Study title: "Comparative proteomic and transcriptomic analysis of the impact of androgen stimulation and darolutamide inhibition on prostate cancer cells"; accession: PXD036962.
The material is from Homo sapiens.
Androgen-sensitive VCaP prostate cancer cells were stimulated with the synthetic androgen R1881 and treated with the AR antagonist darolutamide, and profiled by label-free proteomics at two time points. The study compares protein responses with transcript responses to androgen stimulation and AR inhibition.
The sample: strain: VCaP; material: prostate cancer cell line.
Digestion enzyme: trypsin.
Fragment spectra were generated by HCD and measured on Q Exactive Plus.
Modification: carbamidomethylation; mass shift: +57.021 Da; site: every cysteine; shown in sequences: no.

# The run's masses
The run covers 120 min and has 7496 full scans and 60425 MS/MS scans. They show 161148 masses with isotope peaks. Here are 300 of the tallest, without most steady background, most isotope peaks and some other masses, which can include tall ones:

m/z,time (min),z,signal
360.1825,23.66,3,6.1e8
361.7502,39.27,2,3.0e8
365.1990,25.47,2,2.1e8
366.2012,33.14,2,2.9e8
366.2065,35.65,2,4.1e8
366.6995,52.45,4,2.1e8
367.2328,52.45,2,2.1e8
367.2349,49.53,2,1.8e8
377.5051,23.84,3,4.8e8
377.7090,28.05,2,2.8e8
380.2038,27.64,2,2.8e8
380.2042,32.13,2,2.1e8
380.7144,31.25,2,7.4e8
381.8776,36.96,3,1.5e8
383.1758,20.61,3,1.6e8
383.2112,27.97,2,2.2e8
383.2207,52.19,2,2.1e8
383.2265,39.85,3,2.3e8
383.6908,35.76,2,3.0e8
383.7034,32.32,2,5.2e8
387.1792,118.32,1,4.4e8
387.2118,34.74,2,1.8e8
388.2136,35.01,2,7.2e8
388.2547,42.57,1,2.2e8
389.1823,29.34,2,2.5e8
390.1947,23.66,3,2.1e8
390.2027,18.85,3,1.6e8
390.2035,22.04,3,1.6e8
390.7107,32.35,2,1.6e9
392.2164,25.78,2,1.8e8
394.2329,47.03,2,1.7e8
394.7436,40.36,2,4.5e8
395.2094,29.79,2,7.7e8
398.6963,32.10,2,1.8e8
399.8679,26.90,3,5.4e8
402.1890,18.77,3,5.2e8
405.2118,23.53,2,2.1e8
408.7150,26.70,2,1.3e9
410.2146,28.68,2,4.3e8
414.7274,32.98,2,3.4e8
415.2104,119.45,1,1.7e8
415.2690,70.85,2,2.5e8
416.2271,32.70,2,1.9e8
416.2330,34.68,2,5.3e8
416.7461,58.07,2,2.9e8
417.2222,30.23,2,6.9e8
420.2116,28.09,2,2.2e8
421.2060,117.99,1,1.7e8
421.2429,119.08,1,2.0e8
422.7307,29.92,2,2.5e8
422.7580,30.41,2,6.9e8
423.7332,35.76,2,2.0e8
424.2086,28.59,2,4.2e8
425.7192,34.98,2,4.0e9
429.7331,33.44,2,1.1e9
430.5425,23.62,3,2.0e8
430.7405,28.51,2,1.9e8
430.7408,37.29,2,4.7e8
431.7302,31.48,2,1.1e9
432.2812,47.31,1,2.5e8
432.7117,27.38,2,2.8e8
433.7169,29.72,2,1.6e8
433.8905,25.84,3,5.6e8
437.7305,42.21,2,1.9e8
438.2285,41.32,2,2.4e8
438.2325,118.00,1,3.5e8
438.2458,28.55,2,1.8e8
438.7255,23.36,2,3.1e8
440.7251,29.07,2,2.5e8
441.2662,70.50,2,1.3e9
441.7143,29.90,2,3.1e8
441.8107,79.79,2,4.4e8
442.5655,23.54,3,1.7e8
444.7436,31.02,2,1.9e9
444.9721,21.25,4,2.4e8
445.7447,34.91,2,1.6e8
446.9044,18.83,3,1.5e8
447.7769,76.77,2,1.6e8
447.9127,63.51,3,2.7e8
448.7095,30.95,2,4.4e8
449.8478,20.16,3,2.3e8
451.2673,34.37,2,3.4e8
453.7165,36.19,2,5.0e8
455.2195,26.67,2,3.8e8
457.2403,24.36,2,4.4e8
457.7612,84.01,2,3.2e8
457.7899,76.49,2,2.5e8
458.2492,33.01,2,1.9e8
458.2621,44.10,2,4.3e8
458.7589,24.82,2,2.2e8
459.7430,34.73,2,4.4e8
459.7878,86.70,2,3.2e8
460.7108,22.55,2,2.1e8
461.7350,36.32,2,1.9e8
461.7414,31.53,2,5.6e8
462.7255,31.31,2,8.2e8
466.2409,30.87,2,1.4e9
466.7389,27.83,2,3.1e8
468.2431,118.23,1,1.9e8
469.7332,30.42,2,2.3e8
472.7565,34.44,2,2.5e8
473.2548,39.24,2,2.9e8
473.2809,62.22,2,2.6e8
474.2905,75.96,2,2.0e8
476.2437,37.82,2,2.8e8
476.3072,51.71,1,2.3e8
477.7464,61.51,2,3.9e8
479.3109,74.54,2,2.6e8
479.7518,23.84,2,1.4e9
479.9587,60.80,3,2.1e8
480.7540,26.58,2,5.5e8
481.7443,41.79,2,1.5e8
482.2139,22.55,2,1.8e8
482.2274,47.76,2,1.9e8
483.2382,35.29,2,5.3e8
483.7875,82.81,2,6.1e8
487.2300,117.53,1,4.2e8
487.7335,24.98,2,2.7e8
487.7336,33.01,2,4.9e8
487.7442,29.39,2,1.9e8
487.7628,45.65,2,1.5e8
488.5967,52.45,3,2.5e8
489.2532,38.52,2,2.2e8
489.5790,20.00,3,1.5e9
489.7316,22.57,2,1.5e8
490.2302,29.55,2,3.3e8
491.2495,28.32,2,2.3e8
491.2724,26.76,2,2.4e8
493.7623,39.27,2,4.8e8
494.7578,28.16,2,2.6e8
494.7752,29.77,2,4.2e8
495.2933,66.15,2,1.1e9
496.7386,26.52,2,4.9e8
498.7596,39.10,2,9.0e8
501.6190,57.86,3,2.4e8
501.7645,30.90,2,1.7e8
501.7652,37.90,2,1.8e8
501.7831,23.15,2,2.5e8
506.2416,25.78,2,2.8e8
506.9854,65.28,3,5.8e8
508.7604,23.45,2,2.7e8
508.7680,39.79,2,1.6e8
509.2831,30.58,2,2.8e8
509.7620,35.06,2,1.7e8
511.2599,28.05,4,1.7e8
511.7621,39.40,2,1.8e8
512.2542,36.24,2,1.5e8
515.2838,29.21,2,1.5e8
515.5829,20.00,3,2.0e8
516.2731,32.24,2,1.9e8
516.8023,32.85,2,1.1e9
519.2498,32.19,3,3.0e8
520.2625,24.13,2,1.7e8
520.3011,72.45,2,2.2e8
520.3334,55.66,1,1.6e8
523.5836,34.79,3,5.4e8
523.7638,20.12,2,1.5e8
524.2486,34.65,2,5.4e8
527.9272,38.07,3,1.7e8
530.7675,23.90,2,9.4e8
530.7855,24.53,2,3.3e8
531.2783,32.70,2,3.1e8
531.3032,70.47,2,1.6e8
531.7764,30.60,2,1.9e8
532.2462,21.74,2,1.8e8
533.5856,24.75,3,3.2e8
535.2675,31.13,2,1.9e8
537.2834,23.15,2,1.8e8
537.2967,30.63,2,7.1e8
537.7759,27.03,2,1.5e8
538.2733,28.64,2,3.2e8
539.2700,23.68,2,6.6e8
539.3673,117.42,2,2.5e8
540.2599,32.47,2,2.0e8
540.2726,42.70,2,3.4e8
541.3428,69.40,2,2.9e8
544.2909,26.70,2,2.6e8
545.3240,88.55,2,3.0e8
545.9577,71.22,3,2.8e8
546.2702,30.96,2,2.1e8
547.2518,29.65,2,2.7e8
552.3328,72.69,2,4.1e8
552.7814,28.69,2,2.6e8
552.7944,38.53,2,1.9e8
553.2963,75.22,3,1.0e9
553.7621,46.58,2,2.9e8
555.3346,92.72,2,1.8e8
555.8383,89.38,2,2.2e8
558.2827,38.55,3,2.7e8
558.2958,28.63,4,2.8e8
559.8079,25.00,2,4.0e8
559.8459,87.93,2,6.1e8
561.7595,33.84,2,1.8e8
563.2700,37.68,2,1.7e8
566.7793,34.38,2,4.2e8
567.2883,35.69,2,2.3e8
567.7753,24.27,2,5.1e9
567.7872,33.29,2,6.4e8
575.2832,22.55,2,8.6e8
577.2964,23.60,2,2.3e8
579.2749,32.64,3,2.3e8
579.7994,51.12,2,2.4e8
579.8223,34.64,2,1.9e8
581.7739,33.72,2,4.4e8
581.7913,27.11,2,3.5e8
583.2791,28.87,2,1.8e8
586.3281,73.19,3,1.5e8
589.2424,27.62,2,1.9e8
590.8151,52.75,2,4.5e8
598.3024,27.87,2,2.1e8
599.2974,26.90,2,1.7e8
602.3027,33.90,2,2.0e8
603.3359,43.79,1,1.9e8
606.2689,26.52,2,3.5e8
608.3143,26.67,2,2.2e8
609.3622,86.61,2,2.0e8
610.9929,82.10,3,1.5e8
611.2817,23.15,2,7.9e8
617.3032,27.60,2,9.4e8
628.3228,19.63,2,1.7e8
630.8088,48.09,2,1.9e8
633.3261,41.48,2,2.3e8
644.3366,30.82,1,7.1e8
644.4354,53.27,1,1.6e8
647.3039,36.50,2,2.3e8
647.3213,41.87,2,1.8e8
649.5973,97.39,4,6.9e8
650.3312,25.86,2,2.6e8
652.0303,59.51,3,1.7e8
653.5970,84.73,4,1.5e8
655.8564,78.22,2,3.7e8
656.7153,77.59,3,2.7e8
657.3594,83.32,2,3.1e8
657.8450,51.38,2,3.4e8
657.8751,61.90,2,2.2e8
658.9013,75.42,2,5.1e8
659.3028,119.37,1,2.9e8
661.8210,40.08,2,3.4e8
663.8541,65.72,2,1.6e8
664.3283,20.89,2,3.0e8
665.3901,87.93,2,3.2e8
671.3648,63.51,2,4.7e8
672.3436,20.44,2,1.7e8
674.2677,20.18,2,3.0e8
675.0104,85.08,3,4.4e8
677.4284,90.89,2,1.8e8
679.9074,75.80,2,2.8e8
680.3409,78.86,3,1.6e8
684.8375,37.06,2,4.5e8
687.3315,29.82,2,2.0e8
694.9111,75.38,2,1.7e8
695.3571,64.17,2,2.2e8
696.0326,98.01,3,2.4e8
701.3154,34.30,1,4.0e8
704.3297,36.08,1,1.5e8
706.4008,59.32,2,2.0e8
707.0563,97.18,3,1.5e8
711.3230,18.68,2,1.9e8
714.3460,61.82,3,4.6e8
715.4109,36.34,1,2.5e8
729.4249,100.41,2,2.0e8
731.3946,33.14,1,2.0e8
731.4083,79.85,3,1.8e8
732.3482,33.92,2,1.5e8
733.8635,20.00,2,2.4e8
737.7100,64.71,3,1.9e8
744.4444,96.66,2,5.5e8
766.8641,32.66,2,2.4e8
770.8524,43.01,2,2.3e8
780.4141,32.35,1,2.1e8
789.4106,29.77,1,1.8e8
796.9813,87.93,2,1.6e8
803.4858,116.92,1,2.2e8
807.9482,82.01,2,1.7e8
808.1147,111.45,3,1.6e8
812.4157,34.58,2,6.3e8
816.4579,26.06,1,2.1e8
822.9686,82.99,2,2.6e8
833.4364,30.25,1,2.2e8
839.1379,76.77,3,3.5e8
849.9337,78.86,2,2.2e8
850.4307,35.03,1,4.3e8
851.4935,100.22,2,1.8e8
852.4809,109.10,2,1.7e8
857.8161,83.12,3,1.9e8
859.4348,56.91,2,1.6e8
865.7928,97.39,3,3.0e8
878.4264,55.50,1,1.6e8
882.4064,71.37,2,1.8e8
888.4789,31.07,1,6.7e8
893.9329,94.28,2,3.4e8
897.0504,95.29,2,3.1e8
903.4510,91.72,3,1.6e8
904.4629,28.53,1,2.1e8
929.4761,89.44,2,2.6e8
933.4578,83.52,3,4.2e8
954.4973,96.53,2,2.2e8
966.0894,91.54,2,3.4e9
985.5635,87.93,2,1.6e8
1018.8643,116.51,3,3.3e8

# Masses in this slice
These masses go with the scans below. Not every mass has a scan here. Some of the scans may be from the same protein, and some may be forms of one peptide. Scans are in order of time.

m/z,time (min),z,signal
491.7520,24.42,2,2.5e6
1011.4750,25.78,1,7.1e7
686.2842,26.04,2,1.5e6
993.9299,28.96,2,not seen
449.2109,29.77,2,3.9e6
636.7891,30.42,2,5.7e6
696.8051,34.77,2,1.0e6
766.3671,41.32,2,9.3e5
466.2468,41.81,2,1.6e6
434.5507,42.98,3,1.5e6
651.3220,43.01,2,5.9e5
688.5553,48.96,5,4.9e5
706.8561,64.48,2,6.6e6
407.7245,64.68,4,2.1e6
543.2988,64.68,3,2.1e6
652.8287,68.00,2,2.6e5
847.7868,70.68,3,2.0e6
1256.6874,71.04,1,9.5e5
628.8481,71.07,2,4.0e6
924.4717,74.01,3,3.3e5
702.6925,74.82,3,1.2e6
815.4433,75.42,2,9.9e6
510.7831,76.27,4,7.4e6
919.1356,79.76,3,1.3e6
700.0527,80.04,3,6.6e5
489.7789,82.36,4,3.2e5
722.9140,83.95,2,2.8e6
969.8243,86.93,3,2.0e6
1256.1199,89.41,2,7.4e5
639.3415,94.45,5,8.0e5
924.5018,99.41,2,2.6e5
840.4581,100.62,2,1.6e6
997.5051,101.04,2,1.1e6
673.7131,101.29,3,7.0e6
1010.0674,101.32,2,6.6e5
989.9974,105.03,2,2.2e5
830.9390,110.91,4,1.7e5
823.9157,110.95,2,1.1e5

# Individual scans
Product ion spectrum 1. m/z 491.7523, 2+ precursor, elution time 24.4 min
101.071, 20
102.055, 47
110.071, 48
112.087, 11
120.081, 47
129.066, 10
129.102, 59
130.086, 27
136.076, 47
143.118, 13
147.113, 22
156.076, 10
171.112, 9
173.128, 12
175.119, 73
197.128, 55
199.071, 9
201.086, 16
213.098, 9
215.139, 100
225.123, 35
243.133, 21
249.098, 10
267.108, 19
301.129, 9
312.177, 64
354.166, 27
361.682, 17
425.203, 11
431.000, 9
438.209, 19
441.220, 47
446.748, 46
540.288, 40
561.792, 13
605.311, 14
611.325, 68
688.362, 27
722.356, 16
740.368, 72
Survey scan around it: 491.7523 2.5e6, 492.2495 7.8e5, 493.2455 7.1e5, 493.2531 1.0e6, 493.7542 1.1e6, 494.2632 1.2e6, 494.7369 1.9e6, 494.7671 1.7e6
Putative peptide: ELEAVEHR - firm
Explained peaks: y1 at 175.119 | y2 at 312.177 | y3 at 441.220 | y4 at 540.288 | y5 at 611.325 | y6 at 740.368 | b2 at 243.133 | y6-H2O at 722.356 | y6-H2O++ at 361.682 | b2-H2O at 225.123 | b3-H2O at 354.166 | b4-H2O at 425.203 | a1 at 102.055 | a2 at 215.139 | AV-CO internal at 143.118 | AV internal at 171.112 | EA internal at 201.086 | EH-H2O internal at 249.098 | EH internal at 267.108 | immonium H at 110.071 | immonium R-NH3 at 112.087

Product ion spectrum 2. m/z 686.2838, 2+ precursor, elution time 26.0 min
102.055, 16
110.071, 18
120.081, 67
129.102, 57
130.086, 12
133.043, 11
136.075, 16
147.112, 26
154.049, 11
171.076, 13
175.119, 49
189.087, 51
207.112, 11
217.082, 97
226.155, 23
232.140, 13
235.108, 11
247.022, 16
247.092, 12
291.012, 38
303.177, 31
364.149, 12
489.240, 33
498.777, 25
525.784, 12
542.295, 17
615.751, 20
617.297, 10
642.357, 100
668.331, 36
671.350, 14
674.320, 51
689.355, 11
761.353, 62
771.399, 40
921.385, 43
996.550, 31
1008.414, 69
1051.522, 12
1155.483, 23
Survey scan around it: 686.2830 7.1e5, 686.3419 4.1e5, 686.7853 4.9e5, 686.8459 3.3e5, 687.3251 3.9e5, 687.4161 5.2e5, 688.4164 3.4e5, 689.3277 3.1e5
Putative peptide: SEFSCSGQGEAGR - firm
Explained peaks: y1 at 175.119 | y2 at 232.140 | y3 at 303.177 | y5 at 489.240 | y6 at 617.297 | y7 at 674.320 | y8 at 761.353 | y9 at 921.385 | y10 at 1008.414 | y11 at 1155.483 | b2 at 217.082 | b3 at 364.149 | a2 at 189.087 | FS-CO internal at 207.112 | FS internal at 235.108 | immonium E at 102.055 | immonium F at 120.081 | immonium C(cam) at 133.043

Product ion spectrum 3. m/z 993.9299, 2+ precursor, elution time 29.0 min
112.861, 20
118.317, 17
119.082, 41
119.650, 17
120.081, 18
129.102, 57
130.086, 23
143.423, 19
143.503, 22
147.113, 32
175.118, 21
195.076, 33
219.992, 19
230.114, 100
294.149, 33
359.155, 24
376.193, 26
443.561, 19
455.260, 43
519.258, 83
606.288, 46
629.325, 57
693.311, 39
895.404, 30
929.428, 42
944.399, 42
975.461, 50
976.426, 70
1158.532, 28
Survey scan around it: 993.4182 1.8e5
Putative peptide: TQENYEGNEEVSSPQM(ox)K picked at isotope +1 - good
Explained peaks: y1 at 147.113 | y2 at 294.149 | y4 at 519.258 | y5 at 606.288 | y6 at 693.311 | b2 at 230.114 | b3 at 359.155 | y1-H2O at 129.102 | y1-NH3 at 130.086 | y4-CH4SO at 455.260 | y6-CH4SO at 629.325

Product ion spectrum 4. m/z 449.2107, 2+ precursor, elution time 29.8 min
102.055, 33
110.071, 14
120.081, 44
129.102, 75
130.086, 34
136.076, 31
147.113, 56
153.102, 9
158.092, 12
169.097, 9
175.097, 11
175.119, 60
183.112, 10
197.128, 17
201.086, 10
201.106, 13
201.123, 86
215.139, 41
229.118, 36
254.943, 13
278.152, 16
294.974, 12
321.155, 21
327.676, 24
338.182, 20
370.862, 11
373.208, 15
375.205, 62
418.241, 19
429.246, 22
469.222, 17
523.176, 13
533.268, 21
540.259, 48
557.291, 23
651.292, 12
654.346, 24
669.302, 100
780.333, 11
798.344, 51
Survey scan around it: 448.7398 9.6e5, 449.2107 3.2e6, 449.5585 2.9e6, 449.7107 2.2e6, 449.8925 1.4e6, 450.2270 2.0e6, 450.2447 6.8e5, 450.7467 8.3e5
Putative peptide: VEEAMYR - firm
Explained peaks: y1 at 175.119 | y2 at 338.182 | y3 at 469.222 | y4 at 540.259 | y5 at 669.302 | y6 at 798.344 | b2 at 229.118 | y1-NH3 at 158.092 | y2-NH3 at 321.155 | y5-H2O at 651.292 | y6-H2O at 780.333 | a2 at 201.123 | EA internal at 201.086 | immonium E at 102.055 | immonium Y at 136.076

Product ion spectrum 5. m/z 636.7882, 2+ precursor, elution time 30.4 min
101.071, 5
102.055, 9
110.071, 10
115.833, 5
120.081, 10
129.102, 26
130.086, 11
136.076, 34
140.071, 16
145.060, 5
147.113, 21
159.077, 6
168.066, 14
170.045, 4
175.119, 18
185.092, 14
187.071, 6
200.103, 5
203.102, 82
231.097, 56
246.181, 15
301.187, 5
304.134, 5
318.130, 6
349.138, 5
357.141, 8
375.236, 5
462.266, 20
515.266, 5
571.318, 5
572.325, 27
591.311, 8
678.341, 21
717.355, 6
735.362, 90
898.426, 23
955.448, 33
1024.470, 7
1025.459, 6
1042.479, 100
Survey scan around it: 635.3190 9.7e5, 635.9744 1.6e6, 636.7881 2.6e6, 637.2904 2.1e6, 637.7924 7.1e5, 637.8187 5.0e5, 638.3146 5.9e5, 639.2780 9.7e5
Putative peptide: TESGYGSESSLR - firm
Explained peaks: y1 at 175.119 | y3 at 375.236 | y4 at 462.266 | y5 at 591.311 | y6 at 678.341 | y7 at 735.362 | y8 at 898.426 | y9 at 955.448 | y10 at 1042.479 | b2 at 231.097 | b3 at 318.130 | y7-H2O at 717.355 | y10-H2O at 1024.470 | y10-NH3 at 1025.459 | b4-H2O at 357.141 | a2 at 203.102 | SG internal at 145.060 | immonium E at 102.055 | immonium Y at 136.076

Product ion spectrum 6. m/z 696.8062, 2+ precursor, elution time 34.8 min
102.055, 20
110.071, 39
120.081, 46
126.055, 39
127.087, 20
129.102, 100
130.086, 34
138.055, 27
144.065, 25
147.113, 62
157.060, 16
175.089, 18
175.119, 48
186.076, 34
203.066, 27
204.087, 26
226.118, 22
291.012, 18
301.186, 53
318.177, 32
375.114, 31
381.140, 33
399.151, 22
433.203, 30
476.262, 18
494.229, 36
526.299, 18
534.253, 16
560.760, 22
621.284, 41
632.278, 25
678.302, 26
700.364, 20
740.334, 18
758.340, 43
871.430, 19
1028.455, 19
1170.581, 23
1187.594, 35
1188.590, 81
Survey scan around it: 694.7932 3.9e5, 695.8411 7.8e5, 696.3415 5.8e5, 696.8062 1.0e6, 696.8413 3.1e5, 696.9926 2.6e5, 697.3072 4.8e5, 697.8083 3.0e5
Putative peptide: SDGDFLHSTN(deam)GNK - good
Explained peaks: y1 at 147.113 | y3 at 318.177 | y4 at 433.203 | y5 at 534.253 | y6 at 621.284 | y7 at 758.340 | y8 at 871.430 | b2 at 203.066 | b4 at 375.114 | y1-H2O at 129.102 | y1-NH3 at 130.086 | y7-H2O at 740.334 | immonium H at 110.071 | immonium F at 120.081

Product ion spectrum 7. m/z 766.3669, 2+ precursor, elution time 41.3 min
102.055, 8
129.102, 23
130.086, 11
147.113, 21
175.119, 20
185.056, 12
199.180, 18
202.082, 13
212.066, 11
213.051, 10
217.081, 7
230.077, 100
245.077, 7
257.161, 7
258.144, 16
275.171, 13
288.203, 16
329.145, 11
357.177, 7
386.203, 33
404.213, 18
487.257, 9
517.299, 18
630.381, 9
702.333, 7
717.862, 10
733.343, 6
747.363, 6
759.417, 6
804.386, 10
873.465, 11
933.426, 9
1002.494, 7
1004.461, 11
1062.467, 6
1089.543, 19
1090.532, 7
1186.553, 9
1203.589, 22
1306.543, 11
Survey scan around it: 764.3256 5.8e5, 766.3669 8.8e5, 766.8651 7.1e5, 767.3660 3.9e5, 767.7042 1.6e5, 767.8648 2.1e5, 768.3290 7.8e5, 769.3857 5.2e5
Putative peptide: DNVNSENELIEQK - firm
Explained peaks: y1 at 147.113 | y2 at 275.171 | y3 at 404.213 | y4 at 517.299 | y5 at 630.381 | y6 at 759.417 | y7 at 873.465 | y9 at 1089.543 | y10 at 1203.589 | b2 at 230.077 | b3 at 329.145 | y1-H2O at 129.102 | y1-NH3 at 130.086 | y2-H2O at 257.161 | y2-NH3 at 258.144 | y3-H2O at 386.203 | y10-NH3 at 1186.553 | b2-H2O at 212.066 | b2-NH3 at 213.051 | a2 at 202.082 | SE internal at 217.081 | NEL internal at 357.177 | immonium E at 102.055

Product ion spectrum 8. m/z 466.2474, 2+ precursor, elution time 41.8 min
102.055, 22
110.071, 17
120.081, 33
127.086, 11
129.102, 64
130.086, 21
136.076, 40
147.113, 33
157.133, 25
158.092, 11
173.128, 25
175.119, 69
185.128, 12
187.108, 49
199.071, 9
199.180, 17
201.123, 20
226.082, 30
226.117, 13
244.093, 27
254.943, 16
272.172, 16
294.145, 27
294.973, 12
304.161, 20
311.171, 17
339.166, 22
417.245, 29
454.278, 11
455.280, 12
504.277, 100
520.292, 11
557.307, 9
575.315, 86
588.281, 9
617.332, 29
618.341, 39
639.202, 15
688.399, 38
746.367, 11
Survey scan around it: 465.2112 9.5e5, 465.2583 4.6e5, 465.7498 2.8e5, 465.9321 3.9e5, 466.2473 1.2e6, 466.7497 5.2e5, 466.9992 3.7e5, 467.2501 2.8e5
Putative peptide: ENLASLER - firm
Explained peaks: y1 at 175.119 | y2 at 304.161 | y3 at 417.245 | y4 at 504.277 | y5 at 575.315 | y6 at 688.399 | b2 at 244.093 | y1-NH3 at 158.092 | y5-H2O at 557.307 | b2-H2O at 226.082 | b3-H2O at 339.166 | a1 at 102.055 | LA-CO internal at 157.133 | SL-CO internal at 173.128 | LA internal at 185.128 | SL internal at 201.123

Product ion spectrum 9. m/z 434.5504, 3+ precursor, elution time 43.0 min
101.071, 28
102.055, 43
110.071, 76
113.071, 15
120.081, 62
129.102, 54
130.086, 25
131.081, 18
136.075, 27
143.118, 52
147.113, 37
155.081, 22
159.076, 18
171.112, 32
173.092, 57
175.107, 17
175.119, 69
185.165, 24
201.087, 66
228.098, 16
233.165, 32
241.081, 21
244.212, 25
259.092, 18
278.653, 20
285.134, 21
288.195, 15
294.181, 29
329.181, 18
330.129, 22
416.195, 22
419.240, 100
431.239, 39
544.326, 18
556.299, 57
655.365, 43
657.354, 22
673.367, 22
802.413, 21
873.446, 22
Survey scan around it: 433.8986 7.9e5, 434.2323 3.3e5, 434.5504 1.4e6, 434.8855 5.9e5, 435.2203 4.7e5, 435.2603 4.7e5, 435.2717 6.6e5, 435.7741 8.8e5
Putative peptide: VAEEAEEIHFK - firm
Explained peaks: y1 at 147.113 | y2 at 294.181 | y3 at 431.239 | y4 at 544.326 | y5 at 673.367 | y6 at 802.413 | y7 at 873.446 | b2 at 171.112 | y1-H2O at 129.102 | y1-NH3 at 130.086 | a2 at 143.118 | AEE internal at 330.129 | immonium E at 102.055 | immonium H at 110.071 | immonium F at 120.081

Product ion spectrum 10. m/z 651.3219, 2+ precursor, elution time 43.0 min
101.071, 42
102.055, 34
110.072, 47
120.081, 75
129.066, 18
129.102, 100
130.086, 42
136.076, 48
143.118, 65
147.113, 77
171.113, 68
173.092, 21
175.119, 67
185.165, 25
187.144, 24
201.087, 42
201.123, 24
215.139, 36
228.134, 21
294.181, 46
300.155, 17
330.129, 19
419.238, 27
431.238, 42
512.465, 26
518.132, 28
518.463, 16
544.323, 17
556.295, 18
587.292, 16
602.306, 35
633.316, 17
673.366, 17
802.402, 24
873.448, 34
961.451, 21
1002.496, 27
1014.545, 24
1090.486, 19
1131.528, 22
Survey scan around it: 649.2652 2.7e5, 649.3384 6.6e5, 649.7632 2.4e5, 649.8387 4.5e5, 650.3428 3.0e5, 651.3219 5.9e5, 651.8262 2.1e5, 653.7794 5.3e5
Same neutral mass as scan 9, in a different charge state and at about the same time. Recurring here: scan 9's b2, y1, y2, y3, y4, y5, y6 and y7.
Putative peptide: VAEEAEEIHFK - firm
Explained peaks: y1 at 147.113 | y2 at 294.181 | y3 at 431.238 | y4 at 544.323 | y5 at 673.366 | y6 at 802.402 | y7 at 873.448 | y8 at 1002.496 | y9 at 1131.528 | b2 at 171.113 | b3 at 300.155 | y1-H2O at 129.102 | y1-NH3 at 130.086 | a2 at 143.118 | AE-CO internal at 173.092 | AE internal at 201.087 | AEE internal at 330.129 | immonium E at 102.055 | immonium H at 110.072 | immonium F at 120.081

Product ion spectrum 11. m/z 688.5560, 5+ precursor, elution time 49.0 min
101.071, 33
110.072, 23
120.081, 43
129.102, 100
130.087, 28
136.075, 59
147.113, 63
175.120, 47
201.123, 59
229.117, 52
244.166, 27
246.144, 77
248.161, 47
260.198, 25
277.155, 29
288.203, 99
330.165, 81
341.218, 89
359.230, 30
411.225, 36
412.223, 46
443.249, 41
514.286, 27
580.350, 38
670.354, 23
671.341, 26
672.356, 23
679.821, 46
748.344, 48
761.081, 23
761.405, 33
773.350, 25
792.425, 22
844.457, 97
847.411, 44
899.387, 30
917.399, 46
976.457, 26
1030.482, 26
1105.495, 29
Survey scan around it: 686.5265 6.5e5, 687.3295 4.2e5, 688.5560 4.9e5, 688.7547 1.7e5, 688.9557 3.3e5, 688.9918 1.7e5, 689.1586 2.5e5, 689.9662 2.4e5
Putative peptide: GSIDREDGSLQGPIGNQHIYQPVGKPDPAAPPK - good
Explained peaks: y1 at 147.113 | y2 at 244.166 | y3 at 341.218 | y6 at 580.350 | y8 at 792.425 | y22+++ at 761.081 | b7 at 773.350 | b9 at 917.399 | b10 at 1030.482 | y1-H2O at 129.102 | y1-NH3 at 130.087 | b9-H2O at 899.387 | immonium Q at 101.071 | immonium H at 110.072 | immonium Y at 136.075

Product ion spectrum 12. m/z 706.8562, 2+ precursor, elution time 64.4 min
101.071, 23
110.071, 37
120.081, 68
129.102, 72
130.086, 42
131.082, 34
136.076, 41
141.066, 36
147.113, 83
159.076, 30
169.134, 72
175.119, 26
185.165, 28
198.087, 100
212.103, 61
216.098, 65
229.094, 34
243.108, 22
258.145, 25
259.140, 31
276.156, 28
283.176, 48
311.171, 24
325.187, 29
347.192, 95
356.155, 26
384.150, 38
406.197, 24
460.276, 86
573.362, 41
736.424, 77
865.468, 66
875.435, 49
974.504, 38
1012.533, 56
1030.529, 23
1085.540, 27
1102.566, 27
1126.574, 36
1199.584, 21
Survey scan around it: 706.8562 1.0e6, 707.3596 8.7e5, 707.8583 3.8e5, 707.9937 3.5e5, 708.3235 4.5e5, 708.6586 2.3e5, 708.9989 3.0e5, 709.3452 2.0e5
Putative peptide: ASGANFEYIIAEK - firm
Explained peaks: y1 at 147.113 | y2 at 276.156 | y3 at 347.192 | y4 at 460.276 | y5 at 573.362 | y6 at 736.424 | y7 at 865.468 | y8 at 1012.533 | y9 at 1126.574 | b2 at 159.076 | b3 at 216.098 | y1-H2O at 129.102 | y1-NH3 at 130.086 | y2-H2O at 258.145 | b2-H2O at 141.066 | b3-H2O at 198.087 | b5-NH3 at 384.150 | a2 at 131.082 | GAN internal at 243.108 | EYI internal at 406.197 | immonium F at 120.081 | immonium Y at 136.076

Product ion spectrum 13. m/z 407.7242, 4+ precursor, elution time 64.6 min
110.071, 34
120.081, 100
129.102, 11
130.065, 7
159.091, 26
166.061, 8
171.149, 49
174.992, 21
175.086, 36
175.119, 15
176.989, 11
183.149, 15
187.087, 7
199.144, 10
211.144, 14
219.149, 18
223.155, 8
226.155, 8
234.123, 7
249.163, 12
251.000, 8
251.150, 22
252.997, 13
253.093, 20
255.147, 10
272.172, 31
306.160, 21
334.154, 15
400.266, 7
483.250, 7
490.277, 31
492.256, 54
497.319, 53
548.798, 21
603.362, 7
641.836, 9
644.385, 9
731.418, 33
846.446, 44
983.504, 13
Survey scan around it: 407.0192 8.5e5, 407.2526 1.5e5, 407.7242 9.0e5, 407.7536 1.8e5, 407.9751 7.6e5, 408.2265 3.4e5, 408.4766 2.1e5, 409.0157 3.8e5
Putative peptide: VVFWLHDSFPKPR - firm
Explained peaks: y1 at 175.119 | y2 at 272.172 | y3 at 400.266 | y4 at 497.319 | y4++ at 249.163 | y5 at 644.385 | y6 at 731.418 | y7 at 846.446 | y8 at 983.504 | y8++ at 492.256 | y9++ at 548.798 | y10++ at 641.836 | b2 at 199.144 | y2-NH3 at 255.147 | y8-H2O++ at 483.250 | a2 at 171.149 | LH-CO internal at 223.155 | PK internal at 226.155 | LH internal at 251.150 | HD internal at 253.093 | FW-CO internal at 306.160 | FW internal at 334.154 | immonium H at 110.071 | immonium F at 120.081 | immonium W at 159.091

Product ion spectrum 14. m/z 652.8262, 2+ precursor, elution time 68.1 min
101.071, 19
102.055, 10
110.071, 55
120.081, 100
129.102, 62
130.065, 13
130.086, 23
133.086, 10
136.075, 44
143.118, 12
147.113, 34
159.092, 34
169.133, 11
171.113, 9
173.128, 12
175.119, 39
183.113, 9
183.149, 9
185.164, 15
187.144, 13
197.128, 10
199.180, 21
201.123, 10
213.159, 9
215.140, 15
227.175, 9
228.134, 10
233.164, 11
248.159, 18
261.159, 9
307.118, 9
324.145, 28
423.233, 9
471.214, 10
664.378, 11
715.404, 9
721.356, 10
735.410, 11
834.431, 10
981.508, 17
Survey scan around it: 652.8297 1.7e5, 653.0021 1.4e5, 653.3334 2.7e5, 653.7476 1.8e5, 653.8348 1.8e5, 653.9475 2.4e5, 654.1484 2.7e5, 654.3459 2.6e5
Putative peptide: WHFIMLNDTK - firm
Explained peaks: y1 at 147.113 | y2 at 248.159 | y6 at 721.356 | y7 at 834.431 | y8 at 981.508 | b2 at 324.145 | b3 at 471.214 | y1-H2O at 129.102 | y1-NH3 at 130.086 | LN internal at 228.134 | FI-CO internal at 233.164 | FI internal at 261.159 | immonium H at 110.071 | immonium F at 120.081 | immonium W at 159.092

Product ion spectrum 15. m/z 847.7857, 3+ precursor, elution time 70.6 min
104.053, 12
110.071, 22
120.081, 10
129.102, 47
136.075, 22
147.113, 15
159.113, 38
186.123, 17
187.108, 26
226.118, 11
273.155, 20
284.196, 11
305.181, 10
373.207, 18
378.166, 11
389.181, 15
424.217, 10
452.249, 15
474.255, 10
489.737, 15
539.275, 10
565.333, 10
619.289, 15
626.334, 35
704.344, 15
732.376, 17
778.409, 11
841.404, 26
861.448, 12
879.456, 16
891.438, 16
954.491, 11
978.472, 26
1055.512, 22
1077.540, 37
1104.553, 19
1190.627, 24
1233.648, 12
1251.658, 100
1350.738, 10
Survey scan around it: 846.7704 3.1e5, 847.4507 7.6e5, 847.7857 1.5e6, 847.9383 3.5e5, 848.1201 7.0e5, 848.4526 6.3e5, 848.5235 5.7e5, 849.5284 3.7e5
Putative peptide: no confident match

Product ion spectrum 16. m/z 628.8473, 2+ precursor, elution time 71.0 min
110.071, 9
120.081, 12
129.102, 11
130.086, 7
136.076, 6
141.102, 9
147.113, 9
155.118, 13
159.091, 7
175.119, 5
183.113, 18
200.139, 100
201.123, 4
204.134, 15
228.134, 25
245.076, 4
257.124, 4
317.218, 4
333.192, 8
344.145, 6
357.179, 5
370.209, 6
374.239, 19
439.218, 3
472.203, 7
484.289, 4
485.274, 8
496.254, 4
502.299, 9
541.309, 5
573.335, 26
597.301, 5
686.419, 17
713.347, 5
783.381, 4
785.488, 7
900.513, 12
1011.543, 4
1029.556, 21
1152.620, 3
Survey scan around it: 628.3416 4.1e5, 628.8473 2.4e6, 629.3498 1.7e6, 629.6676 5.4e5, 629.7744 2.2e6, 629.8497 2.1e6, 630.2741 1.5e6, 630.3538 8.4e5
Putative peptide: NIEDVIAQGIGK - firm
Explained peaks: y1 at 147.113 | y2 at 204.134 | y3 at 317.218 | y4 at 374.239 | y5 at 502.299 | y6 at 573.335 | y7 at 686.419 | y8 at 785.488 | y9 at 900.513 | y10 at 1029.556 | b2 at 228.134 | b3 at 357.179 | b4 at 472.203 | y1-H2O at 129.102 | y1-NH3 at 130.086 | y5-NH3 at 485.274 | y10-H2O at 1011.543 | a2 at 200.139 | ED internal at 245.076 | AQG internal at 257.124 | EDV internal at 344.145 | IAQG internal at 370.209

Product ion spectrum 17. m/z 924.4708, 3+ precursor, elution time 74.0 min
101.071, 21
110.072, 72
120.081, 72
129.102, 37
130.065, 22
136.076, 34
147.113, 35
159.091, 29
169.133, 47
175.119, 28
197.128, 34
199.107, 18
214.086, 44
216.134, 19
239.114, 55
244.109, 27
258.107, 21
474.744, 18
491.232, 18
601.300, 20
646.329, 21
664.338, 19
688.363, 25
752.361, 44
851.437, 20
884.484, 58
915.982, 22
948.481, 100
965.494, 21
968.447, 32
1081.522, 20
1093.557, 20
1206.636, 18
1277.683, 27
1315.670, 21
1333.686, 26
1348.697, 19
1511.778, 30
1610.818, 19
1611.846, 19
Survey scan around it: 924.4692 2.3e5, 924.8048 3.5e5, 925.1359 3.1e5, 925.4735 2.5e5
Putative peptide: AGELWLPHGTVATPVFM(ox)PVGTQATM(ox)K - good
Explained peaks: y1 at 147.113 | y7 at 752.361 | y8 at 851.437 | y9 at 948.481 | y9++ at 474.744 | b3 at 258.107 | b13 at 1333.686 | y1-H2O at 129.102 | y7-CH4SO at 688.363 | y9-CH4SO at 884.484 | b13-H2O at 1315.670 | a2 at 101.071 | PV-CO internal at 169.133 | PV internal at 197.128 | TP internal at 199.107 | PVFM(ox) internal at 491.232 | immonium H at 110.072 | immonium F at 120.081 | immonium W at 159.091

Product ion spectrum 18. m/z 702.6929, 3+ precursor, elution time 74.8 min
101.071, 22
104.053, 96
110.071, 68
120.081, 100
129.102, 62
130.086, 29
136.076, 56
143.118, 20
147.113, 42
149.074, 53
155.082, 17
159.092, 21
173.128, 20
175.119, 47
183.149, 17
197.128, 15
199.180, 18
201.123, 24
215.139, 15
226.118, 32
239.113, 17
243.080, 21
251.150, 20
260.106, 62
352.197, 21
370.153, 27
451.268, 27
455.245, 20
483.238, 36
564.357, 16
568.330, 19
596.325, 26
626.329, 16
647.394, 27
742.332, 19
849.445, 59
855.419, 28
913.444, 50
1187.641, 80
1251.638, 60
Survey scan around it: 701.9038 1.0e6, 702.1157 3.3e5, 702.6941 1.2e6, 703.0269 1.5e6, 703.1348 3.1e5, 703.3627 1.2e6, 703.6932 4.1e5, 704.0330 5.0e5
Putative peptide: MQIMTHLPGAISDM(ox)IYIR - good
Explained peaks: y1 at 175.119 | y3 at 451.268 | y4 at 564.357 | y7 at 913.444 | y11 at 1251.638 | y11++ at 626.329 | b2 at 260.106 | b6 at 742.332 | b7 at 855.419 | y7-CH4SO at 849.445 | y11-CH4SO at 1187.641 | b2-NH3 at 243.080 | PGA internal at 226.118 | THL internal at 352.197 | MTH internal at 370.153 | IMTH internal at 483.238 | immonium Q at 101.071 | immonium M at 104.053 | immonium H at 110.071 | immonium Y at 136.076

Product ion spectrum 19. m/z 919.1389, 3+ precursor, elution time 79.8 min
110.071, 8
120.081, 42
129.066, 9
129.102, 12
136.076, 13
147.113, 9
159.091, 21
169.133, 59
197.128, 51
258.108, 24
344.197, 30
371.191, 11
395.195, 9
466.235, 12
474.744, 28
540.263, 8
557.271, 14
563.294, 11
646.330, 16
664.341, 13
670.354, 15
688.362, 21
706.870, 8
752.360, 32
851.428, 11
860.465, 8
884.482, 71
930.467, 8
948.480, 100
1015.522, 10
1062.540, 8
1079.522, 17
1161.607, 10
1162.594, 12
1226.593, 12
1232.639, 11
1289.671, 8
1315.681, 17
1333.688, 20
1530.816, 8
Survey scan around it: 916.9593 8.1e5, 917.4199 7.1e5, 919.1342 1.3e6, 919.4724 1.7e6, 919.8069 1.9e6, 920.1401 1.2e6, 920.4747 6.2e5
Against scan 17, the neutral mass is about 16.00 Da lighter. The peaks in common include scan 17's b3, b13, y1, y7, y8, y9 and y9++.
Putative peptide: AGELWLPHGTVATPVFMPVGTQATM(ox)K - firm
Explained peaks: y1 at 147.113 | y3 at 395.195 | y4 at 466.235 | y7 at 752.360 | y8 at 851.428 | y9 at 948.480 | y9++ at 474.744 | y10 at 1079.522 | y10++ at 540.263 | y11 at 1226.593 | b2 at 129.066 | b3 at 258.108 | b4 at 371.191 | b5 at 557.271 | b6 at 670.354 | b10 at 1062.540 | b11 at 1161.607 | b12 at 1232.639 | b13 at 1333.688 | y1-H2O at 129.102 | y7-CH4SO at 688.362 | y9-CH4SO at 884.482 | y9-H2O at 930.467 | y10-CH4SO at 1015.522 | y11-CH4SO at 1162.594 | b13-H2O at 1315.681 | b14-H2O++ at 706.870 | PV-CO internal at 169.133 | PV internal at 197.128 | PVF internal at 344.197 | PHGTVA internal at 563.294 | immonium H at 110.071 | immonium F at 120.081 | immonium W at 159.091

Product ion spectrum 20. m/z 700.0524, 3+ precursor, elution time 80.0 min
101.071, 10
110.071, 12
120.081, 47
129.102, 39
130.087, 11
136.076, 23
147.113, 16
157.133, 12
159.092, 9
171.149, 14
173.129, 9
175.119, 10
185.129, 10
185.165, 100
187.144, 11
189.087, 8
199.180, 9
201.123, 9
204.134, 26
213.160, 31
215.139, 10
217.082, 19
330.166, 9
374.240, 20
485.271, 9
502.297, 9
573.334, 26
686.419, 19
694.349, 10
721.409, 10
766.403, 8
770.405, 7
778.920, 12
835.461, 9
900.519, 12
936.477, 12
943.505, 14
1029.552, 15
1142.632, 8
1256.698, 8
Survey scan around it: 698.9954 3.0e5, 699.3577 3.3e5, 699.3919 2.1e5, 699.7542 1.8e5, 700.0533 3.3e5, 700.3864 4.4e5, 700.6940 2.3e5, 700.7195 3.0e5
Compared with scan 16, this peptide measures about 841.46 Da heavier. Shared peaks include scan 16's y1, y2, y4, y5, y6, y7, y9 and y10.
Putative peptide: VISELN(deam)GKNIEDVIAQGIGK - firm
Explained peaks: y1 at 147.113 | y2 at 204.134 | y4 at 374.240 | y5 at 502.297 | y6 at 573.334 | y7 at 686.419 | y9 at 900.519 | y10 at 1029.552 | y11 at 1142.632 | y12 at 1256.698 | y14++ at 721.409 | y15++ at 778.920 | y16++ at 835.461 | y18++ at 943.505 | b2 at 213.160 | y1-H2O at 129.102 | y1-NH3 at 130.087 | y5-NH3 at 485.271 | y15-NH3++ at 770.405 | a2 at 185.165 | IA-CO internal at 157.133 | IS-CO internal at 173.129 | IA internal at 185.129 | SE-CO internal at 189.087 | IS internal at 201.123 | SE internal at 217.082 | ISE internal at 330.166 | immonium Q at 101.071

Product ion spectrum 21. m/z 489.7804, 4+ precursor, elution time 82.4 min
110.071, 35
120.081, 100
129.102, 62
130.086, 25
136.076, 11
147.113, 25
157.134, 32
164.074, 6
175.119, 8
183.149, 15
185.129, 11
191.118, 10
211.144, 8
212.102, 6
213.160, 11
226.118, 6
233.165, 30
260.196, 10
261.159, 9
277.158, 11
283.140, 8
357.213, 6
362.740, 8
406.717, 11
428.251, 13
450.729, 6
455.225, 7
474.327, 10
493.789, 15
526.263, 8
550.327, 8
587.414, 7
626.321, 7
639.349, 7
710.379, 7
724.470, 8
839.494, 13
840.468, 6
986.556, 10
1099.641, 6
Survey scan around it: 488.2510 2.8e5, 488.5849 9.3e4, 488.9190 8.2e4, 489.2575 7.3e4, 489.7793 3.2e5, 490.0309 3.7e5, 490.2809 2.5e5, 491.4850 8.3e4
Putative peptide: ALKDPNAFLFDHLLTLK - firm
Explained peaks: y1 at 147.113 | y2 at 260.196 | y4 at 474.327 | y5 at 587.414 | y6 at 724.470 | y6++ at 362.740 | y7 at 839.494 | y8 at 986.556 | y8++ at 493.789 | y9 at 1099.641 | y9++ at 550.327 | b2 at 185.129 | b4 at 428.251 | b6 at 639.349 | b7 at 710.379 | y1-H2O at 129.102 | y1-NH3 at 130.086 | a2 at 157.134 | PN internal at 212.102 | FL-CO internal at 233.165 | FL internal at 261.159 | PNA internal at 283.140 | LKD internal at 357.213 | KDPN internal at 455.225 | immonium H at 110.071 | immonium F at 120.081

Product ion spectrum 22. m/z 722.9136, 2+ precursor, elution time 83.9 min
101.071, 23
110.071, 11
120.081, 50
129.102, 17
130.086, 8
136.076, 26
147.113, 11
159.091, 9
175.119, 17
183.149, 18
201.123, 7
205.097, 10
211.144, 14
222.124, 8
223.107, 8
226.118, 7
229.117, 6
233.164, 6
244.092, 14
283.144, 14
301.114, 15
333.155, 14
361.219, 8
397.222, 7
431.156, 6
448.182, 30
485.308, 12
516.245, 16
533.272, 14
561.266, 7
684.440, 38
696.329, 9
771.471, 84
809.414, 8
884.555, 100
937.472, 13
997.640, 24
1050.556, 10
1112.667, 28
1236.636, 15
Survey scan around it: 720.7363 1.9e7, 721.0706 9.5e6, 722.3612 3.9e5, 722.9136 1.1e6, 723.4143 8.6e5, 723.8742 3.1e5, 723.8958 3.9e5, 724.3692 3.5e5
Putative peptide: FGQDIISPLLS(fo)VK - fair
Explained peaks: y1 at 147.113 | y6 at 684.440 | y7 at 771.471 | y8 at 884.555 | y9 at 997.640 | y10 at 1112.667 | b2 at 205.097 | b3 at 333.155 | b4 at 448.182 | b5 at 561.266 | y1-H2O at 129.102 | y1-NH3 at 130.086 | b4-NH3 at 431.156 | a5 at 533.272 | PL-CO internal at 183.149 | IS internal at 201.123 | PL internal at 211.144 | QD internal at 244.092 | GQD internal at 301.114 | immonium Q at 101.071 | immonium F at 120.081

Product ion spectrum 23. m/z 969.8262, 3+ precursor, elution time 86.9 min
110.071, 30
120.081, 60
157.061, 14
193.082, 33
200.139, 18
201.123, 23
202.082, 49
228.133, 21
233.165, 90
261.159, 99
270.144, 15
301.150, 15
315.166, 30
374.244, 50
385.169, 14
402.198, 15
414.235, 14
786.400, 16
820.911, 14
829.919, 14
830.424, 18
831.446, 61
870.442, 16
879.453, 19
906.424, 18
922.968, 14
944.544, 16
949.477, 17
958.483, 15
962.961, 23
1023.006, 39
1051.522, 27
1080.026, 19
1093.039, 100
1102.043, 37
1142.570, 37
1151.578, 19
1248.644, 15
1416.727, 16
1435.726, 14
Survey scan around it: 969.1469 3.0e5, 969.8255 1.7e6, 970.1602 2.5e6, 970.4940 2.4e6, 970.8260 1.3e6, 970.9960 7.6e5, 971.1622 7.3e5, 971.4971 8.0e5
Putative peptide: FIIVSAFDHFASVHSVSAEGTVVSNLSS - good
Explained peaks: y2 at 193.082 | b2 at 261.159 | b3 at 374.244 | b11 at 1248.644 | b14++ at 786.400 | b15++ at 829.919 | b16++ at 879.453 | b17++ at 922.968 | b18++ at 958.483 | b19++ at 1023.006 | b20++ at 1051.522 | b21++ at 1102.043 | b22++ at 1151.578 | y4-H2O at 402.198 | b13-H2O at 1416.727 | b15-H2O++ at 820.911 | b16-H2O++ at 870.442 | b18-H2O++ at 949.477 | b21-H2O++ at 1093.039 | b22-H2O++ at 1142.570 | a2 at 233.165 | NL-CO internal at 200.139 | TV internal at 201.123 | SN internal at 202.082 | NL internal at 228.133 | VSN internal at 301.150 | SNL internal at 315.166 | VSNL internal at 414.235 | immonium H at 110.071 | immonium F at 120.081 | b15++ isotope at 830.424

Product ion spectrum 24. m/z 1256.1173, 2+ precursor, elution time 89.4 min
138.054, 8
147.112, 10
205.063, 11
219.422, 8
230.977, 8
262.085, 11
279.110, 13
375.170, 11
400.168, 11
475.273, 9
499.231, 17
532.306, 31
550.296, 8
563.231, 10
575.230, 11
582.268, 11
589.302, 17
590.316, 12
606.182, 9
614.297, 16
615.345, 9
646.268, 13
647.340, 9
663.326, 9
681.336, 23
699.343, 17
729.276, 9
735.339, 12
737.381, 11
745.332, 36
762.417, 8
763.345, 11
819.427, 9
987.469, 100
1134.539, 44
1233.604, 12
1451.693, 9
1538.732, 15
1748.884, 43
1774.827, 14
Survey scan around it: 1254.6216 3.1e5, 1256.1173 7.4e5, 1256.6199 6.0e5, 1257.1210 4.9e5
Putative peptide: GIGM(ox)GMTVPISFAVFPNEDGSLQK - fair; alternatively GIGMGM(ox)TVPISFAVFPNEDGSLQK - speculative
The peaks do not settle the modification site.
Explained peaks for the first candidate: y1 at 147.112 | y5 at 532.306 | y6 at 647.340 | y9 at 987.469 | y10 at 1134.539 | y11 at 1233.604 | y13 at 1451.693 | y14 at 1538.732 | y16 at 1748.884 | b4 at 375.170 | b6 at 563.231 | b8 at 763.345 | b6-CH4SO at 499.231 | b7-H2O at 646.268 | b8-CH4SO at 699.343 | b8-H2O at 745.332 | GM(ox) internal at 205.063 | GM(ox)G internal at 262.085 | PISFAV internal at 615.345

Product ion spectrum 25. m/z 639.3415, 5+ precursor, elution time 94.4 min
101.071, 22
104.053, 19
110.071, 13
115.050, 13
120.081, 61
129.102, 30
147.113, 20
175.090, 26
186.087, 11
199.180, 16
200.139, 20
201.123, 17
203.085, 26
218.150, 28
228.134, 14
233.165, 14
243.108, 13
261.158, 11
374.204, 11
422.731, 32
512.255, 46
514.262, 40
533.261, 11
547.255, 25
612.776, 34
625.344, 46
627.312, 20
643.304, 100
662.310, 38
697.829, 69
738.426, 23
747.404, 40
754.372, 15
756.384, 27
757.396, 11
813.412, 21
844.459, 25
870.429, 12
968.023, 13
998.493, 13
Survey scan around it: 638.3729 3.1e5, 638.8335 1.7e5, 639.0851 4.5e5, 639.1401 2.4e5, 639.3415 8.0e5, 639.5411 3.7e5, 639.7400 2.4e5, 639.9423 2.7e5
Putative peptide: RLEDELGGQFLDLSLHDTVTTLILGGHNK picked at isotope +1 - good
Explained peaks: y1 at 147.113 | y2 at 261.158 | y5 at 512.255 | y6 at 625.344 | y7 at 738.426 | b4 at 514.262 | b5 at 643.304 | b6 at 756.384 | b7 at 813.412 | b8 at 870.429 | b9 at 998.493 | y1-H2O at 129.102 | y16-H2O++ at 844.459 | GG internal at 115.050 | GQ internal at 186.087 | LS internal at 201.123 | LGG internal at 228.134 | GGQ internal at 243.108 | immonium Q at 101.071 | immonium H at 110.071 | immonium F at 120.081

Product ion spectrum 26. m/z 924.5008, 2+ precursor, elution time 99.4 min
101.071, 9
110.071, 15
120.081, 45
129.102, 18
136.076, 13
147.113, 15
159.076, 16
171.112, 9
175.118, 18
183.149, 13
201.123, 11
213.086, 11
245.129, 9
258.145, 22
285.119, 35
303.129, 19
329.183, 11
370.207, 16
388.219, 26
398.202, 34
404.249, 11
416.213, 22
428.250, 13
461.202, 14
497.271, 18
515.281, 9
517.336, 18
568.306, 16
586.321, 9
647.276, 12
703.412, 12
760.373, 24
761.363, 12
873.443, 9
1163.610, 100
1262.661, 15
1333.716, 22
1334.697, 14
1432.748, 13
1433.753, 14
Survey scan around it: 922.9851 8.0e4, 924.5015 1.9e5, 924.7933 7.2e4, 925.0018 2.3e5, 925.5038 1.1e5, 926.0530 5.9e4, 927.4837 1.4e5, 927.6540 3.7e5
Putative peptide: SASGIVAVPFSEWLLGSK - firm
Explained peaks: y1 at 147.113 | y4 at 404.249 | y5 at 517.336 | y6 at 703.412 | y10 at 1163.610 | y11 at 1262.661 | y12 at 1333.716 | b2 at 159.076 | b4 at 303.129 | b5 at 416.213 | b6 at 515.281 | b7 at 586.321 | y1-H2O at 129.102 | b4-H2O at 285.119 | b5-H2O at 398.202 | b6-H2O at 497.271 | b7-H2O at 568.306 | a5 at 388.219 | GI internal at 171.112 | PF internal at 245.129 | SGI internal at 258.145 | ASGI internal at 329.183 | PFSE internal at 461.202 | immonium F at 120.081

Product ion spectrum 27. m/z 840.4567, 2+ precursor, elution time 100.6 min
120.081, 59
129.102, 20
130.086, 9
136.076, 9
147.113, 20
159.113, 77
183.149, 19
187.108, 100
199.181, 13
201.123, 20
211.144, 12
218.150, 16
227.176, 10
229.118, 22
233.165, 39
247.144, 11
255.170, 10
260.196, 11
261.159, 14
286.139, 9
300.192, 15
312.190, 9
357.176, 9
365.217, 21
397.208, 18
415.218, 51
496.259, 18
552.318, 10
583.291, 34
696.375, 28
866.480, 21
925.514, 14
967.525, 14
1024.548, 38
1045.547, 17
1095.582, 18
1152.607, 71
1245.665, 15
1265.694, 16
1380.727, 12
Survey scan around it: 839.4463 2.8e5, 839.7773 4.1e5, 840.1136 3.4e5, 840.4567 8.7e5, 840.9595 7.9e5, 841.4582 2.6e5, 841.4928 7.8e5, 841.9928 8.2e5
Putative peptide: SVLDIGAGTGILSMFAK - firm
Explained peaks: y1 at 147.113 | y2 at 218.150 | y3 at 365.217 | y4 at 496.259 | y5 at 583.291 | y6 at 696.375 | y8 at 866.480 | y9 at 967.525 | y10 at 1024.548 | y11 at 1095.582 | y12 at 1152.607 | y13 at 1265.694 | y14 at 1380.727 | b2 at 187.108 | b3 at 300.192 | b4 at 415.218 | y1-H2O at 129.102 | y1-NH3 at 130.086 | y2-NH3 at 201.123 | b4-H2O at 397.208 | a2 at 159.113 | IL-CO internal at 199.181 | IL internal at 227.176 | LD internal at 229.118 | DIG internal at 286.139 | DIGA internal at 357.176 | immonium F at 120.081

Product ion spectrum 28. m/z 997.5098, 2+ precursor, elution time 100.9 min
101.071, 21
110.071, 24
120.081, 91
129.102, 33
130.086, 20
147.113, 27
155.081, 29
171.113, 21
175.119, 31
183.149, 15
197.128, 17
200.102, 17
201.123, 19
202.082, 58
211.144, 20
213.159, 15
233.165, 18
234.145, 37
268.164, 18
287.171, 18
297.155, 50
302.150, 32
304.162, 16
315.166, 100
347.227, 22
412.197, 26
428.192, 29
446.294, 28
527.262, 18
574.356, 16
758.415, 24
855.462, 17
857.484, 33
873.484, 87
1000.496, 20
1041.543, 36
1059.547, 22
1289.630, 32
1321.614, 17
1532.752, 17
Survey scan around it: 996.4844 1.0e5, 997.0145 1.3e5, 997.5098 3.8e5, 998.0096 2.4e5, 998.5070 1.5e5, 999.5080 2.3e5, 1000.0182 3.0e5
Putative peptide: NSLFGSVETWPW(ox)QVLSK - fair; alternatively NSLFGSVETW(ox)PWQVLSK - speculative
The peaks do not settle the modification site.
Explained peaks for the first candidate: y1 at 147.113 | y2 at 234.145 | y3 at 347.227 | y4 at 446.294 | y5 at 574.356 | y7 at 873.484 | y8 at 1059.547 | y10 at 1289.630 | y13 at 1532.752 | b2 at 202.082 | b3 at 315.166 | y1-H2O at 129.102 | y1-NH3 at 130.086 | y6-H2O at 758.415 | y7-H2O at 855.462 | y8-H2O at 1041.543 | b3-H2O at 297.155 | a3 at 287.171 | SL internal at 201.123 | VL internal at 213.159 | PW(ox)Q internal at 428.192 | PW(ox)QV internal at 527.262 | immonium Q at 101.071 | immonium F at 120.081

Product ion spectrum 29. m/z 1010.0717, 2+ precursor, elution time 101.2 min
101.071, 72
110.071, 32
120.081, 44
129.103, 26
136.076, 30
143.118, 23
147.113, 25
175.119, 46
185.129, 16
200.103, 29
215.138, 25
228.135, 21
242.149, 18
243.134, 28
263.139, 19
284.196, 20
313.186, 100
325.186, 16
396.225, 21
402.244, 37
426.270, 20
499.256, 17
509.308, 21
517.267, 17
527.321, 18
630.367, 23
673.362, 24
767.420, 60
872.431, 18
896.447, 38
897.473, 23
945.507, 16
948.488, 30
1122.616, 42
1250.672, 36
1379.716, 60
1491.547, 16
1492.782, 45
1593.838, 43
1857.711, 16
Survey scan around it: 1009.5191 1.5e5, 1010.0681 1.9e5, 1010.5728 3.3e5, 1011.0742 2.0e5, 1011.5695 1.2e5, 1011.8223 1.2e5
Putative peptide: LAQLTLEQILEHLDNLR - firm
Explained peaks: y1 at 175.119 | y3 at 402.244 | y4 at 517.267 | y5 at 630.367 | y6 at 767.420 | y7 at 896.447 | y9 at 1122.616 | y10 at 1250.672 | y11 at 1379.716 | y13 at 1593.838 | b2 at 185.129 | b3 at 313.186 | b4 at 426.270 | b5 at 527.321 | y4-H2O at 499.256 | b5-H2O at 509.308 | AQ internal at 200.103 | LT internal at 215.138 | NL internal at 228.135 | QL internal at 242.149 | LE internal at 243.134 | immonium Q at 101.071 | immonium H at 110.071

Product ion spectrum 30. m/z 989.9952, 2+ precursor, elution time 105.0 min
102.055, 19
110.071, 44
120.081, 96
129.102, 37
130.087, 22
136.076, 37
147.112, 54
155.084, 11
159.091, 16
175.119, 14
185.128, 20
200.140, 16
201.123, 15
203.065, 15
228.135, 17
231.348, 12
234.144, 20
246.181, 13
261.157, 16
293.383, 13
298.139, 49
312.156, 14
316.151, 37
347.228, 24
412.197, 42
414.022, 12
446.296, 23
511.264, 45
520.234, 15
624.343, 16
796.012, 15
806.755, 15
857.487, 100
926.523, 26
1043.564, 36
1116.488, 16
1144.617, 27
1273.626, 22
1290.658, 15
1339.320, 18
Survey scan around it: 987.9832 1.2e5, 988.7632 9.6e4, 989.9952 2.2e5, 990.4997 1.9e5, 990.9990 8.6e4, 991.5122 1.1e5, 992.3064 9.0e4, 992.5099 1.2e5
Putative peptide: N(deam)SLFGSVETWPWQVLSK - firm
Explained peaks: y1 at 147.112 | y2 at 234.144 | y3 at 347.228 | y4 at 446.296 | y7 at 857.487 | y8 at 1043.564 | y9 at 1144.617 | b2 at 203.065 | b3 at 316.151 | b5 at 520.234 | y1-H2O at 129.102 | y1-NH3 at 130.087 | b3-H2O at 298.139 | QV-CO internal at 200.140 | SL internal at 201.123 | QV internal at 228.135 | LF internal at 261.157 | PWQ internal at 412.197 | PWQV internal at 511.264 | immonium E at 102.055 | immonium F at 120.081 | immonium W at 159.091

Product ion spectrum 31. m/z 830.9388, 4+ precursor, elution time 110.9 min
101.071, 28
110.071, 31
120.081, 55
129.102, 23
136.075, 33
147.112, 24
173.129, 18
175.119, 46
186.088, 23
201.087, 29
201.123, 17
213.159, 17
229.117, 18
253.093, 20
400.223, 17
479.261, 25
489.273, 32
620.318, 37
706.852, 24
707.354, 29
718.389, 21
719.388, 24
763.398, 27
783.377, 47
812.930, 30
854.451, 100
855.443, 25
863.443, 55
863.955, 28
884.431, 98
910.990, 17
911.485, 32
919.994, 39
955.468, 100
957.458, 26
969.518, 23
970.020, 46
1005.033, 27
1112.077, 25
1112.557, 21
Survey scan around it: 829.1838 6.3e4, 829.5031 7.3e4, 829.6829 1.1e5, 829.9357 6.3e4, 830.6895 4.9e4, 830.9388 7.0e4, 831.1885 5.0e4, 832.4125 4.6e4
Putative peptide: HDLINQLQQNHALVTLVAENLATYMNSIR picked at isotope +1 - good
Explained peaks: y1 at 175.119 | y4 at 489.273 | y5 at 620.318 | y6 at 783.377 | y7 at 884.431 | y8 at 955.468 | b2 at 253.093 | b4 at 479.261 | b12++ at 706.852 | b13++ at 763.398 | b14++ at 812.930 | b15++ at 863.443 | b16++ at 919.994 | b17++ at 969.518 | b18++ at 1005.033 | b15-H2O++ at 854.451 | b16-H2O++ at 910.990 | b16-NH3++ at 911.485 | VT-CO internal at 173.129 | AE internal at 201.087 | VT internal at 201.123 | LV internal at 213.159 | DL internal at 229.117 | immonium Q at 101.071 | immonium H at 110.071 | immonium Y at 136.075 | b12++ isotope at 707.354 | b17++ isotope at 970.020

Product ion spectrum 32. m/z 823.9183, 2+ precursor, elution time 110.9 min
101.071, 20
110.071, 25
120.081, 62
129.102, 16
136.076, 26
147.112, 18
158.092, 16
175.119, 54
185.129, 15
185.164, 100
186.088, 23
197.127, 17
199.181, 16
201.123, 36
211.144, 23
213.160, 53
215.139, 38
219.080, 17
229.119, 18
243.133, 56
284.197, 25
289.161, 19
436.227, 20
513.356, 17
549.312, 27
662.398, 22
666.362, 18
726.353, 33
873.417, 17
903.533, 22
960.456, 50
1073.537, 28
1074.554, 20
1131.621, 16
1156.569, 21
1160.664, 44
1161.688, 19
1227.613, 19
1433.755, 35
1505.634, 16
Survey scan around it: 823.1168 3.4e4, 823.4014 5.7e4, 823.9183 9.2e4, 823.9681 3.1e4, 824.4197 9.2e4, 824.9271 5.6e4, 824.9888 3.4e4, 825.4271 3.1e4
Putative peptide: LELAM(ox)LSFFEQFR - firm
Explained peaks: y1 at 175.119 | y5 at 726.353 | y6 at 873.417 | y7 at 960.456 | y8 at 1073.537 | b2 at 243.133 | y1-NH3 at 158.092 | y9-CH4SO at 1156.569 | y10-CH4SO at 1227.613 | a2 at 215.139 | immonium Q at 101.071 | immonium F at 120.081

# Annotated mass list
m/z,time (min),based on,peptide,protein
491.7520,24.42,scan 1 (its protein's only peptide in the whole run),ELEAVEHR,DGCR6L (or a close relative) (rests on one peptide)
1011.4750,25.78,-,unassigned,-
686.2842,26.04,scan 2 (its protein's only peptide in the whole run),SEFSCSGQGEAGR,SLIT1 (rests on one peptide)
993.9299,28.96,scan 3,TQENYEGNEEVSSPQM(ox)K picked at isotope +1,USP9Y
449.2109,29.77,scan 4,VEEAMYR,QTRT1
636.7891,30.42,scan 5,TESGYGSESSLR,CERT1
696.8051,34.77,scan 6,SDGDFLHSTN(deam)GNK,CERT1
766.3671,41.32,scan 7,DNVNSENELIEQK,USP9Y
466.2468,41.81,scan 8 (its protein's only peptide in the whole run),ENLASLER,MRFAP1L2 (rests on one peptide)
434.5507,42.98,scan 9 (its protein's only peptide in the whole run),VAEEAEEIHFK,NEK4 (rests on one peptide)
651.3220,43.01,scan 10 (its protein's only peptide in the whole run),VAEEAEEIHFK,NEK4 (rests on one peptide)
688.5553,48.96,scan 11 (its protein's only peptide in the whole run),GSIDREDGSLQGPIGNQHIYQPVGKPDPAAPPK,PTK2 (rests on one peptide)
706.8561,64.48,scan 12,ASGANFEYIIAEK,ECHS1
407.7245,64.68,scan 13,VVFWLHDSFPKPR,MLLT1
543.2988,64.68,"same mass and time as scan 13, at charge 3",VVFWLHDSFPKPR,MLLT1
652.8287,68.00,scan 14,WHFIMLNDTK,PRMT9
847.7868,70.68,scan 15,unassigned,-
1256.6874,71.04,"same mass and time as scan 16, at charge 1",NIEDVIAQGIGK,RPLP2
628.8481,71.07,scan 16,NIEDVIAQGIGK,RPLP2
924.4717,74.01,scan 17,AGELWLPHGTVATPVFM(ox)PVGTQATM(ox)K,QTRT1
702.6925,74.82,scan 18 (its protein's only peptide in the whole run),MQIMTHLPGAISDM(ox)IYIR,BDH1 (rests on one peptide)
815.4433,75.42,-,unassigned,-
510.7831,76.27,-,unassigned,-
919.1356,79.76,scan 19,AGELWLPHGTVATPVFMPVGTQATM(ox)K,QTRT1
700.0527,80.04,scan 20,VISELN(deam)GKNIEDVIAQGIGK,RPLP2
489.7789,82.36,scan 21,ALKDPNAFLFDHLLTLK,EIF3M
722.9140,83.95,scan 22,FGQDIISPLLS(fo)VK (uncertain),"SCFD1, if the peptide is right"
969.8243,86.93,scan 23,FIIVSAFDHFASVHSVSAEGTVVSNLSS,IFT25
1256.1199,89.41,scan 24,GIGM(ox)GMTVPISFAVFPNEDGSLQK (site uncertain),HEBP1
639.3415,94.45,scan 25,RLEDELGGQFLDLSLHDTVTTLILGGHNK picked at isotope +1,VPS16
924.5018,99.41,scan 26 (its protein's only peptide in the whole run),SASGIVAVPFSEWLLGSK,NCOA4 (rests on one peptide)
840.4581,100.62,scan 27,SVLDIGAGTGILSMFAK,PRMT9
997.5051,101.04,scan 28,NSLFGSVETWPW(ox)QVLSK (uncertain),"HEBP1, if the peptide is right"
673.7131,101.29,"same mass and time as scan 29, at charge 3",LAQLTLEQILEHLDNLR,INTS3
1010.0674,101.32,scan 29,LAQLTLEQILEHLDNLR,INTS3
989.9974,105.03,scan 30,N(deam)SLFGSVETWPWQVLSK,HEBP1
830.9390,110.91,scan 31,HDLINQLQQNHALVTLVAENLATYMNSIR picked at isotope +1,USP9Y
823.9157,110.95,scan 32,LELAM(ox)LSFFEQFR,XPO7

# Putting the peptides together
- Scans 3, 7 and 31: 3 peptides of Ubiquitin carboxyl-terminal hydrolase 9Y (USP9Y, O00507). These scans cover residues 601-629, 1840-1852 and 2537-2553 of its 2555 residues.
- Scans 4, 17 and 19: 2 peptides of Queuine tRNA-ribosyltransferase catalytic subunit 1 (QTRT1, Q9BXR0). These scans cover residues 30-55 and 171-177 of its 403 residues.
- Scans 5 and 6: 2 peptides of Ceramide transfer protein (CERT1, Q9Y5P4). These scans cover residues 117-128 and 212-224 of its 624 residues.
- Scans 14 and 27: 2 peptides of Protein arginine N-methyltransferase 9 (PRMT9, Q6P2P2). These scans cover residues 152-161 and 180-196 of its 845 residues.
- Scans 16 and 20: 2 peptides of Large ribosomal subunit protein P2 (RPLP2, P05387). These scans cover residues 42-61 of its 115 residues.
- Scans 24 and 30: 2 peptides of Heme-binding protein 1 (HEBP1, Q9NRV9). These scans cover residues 7-23 and 73-96 of its 189 residues. Scan 28 may belong here too.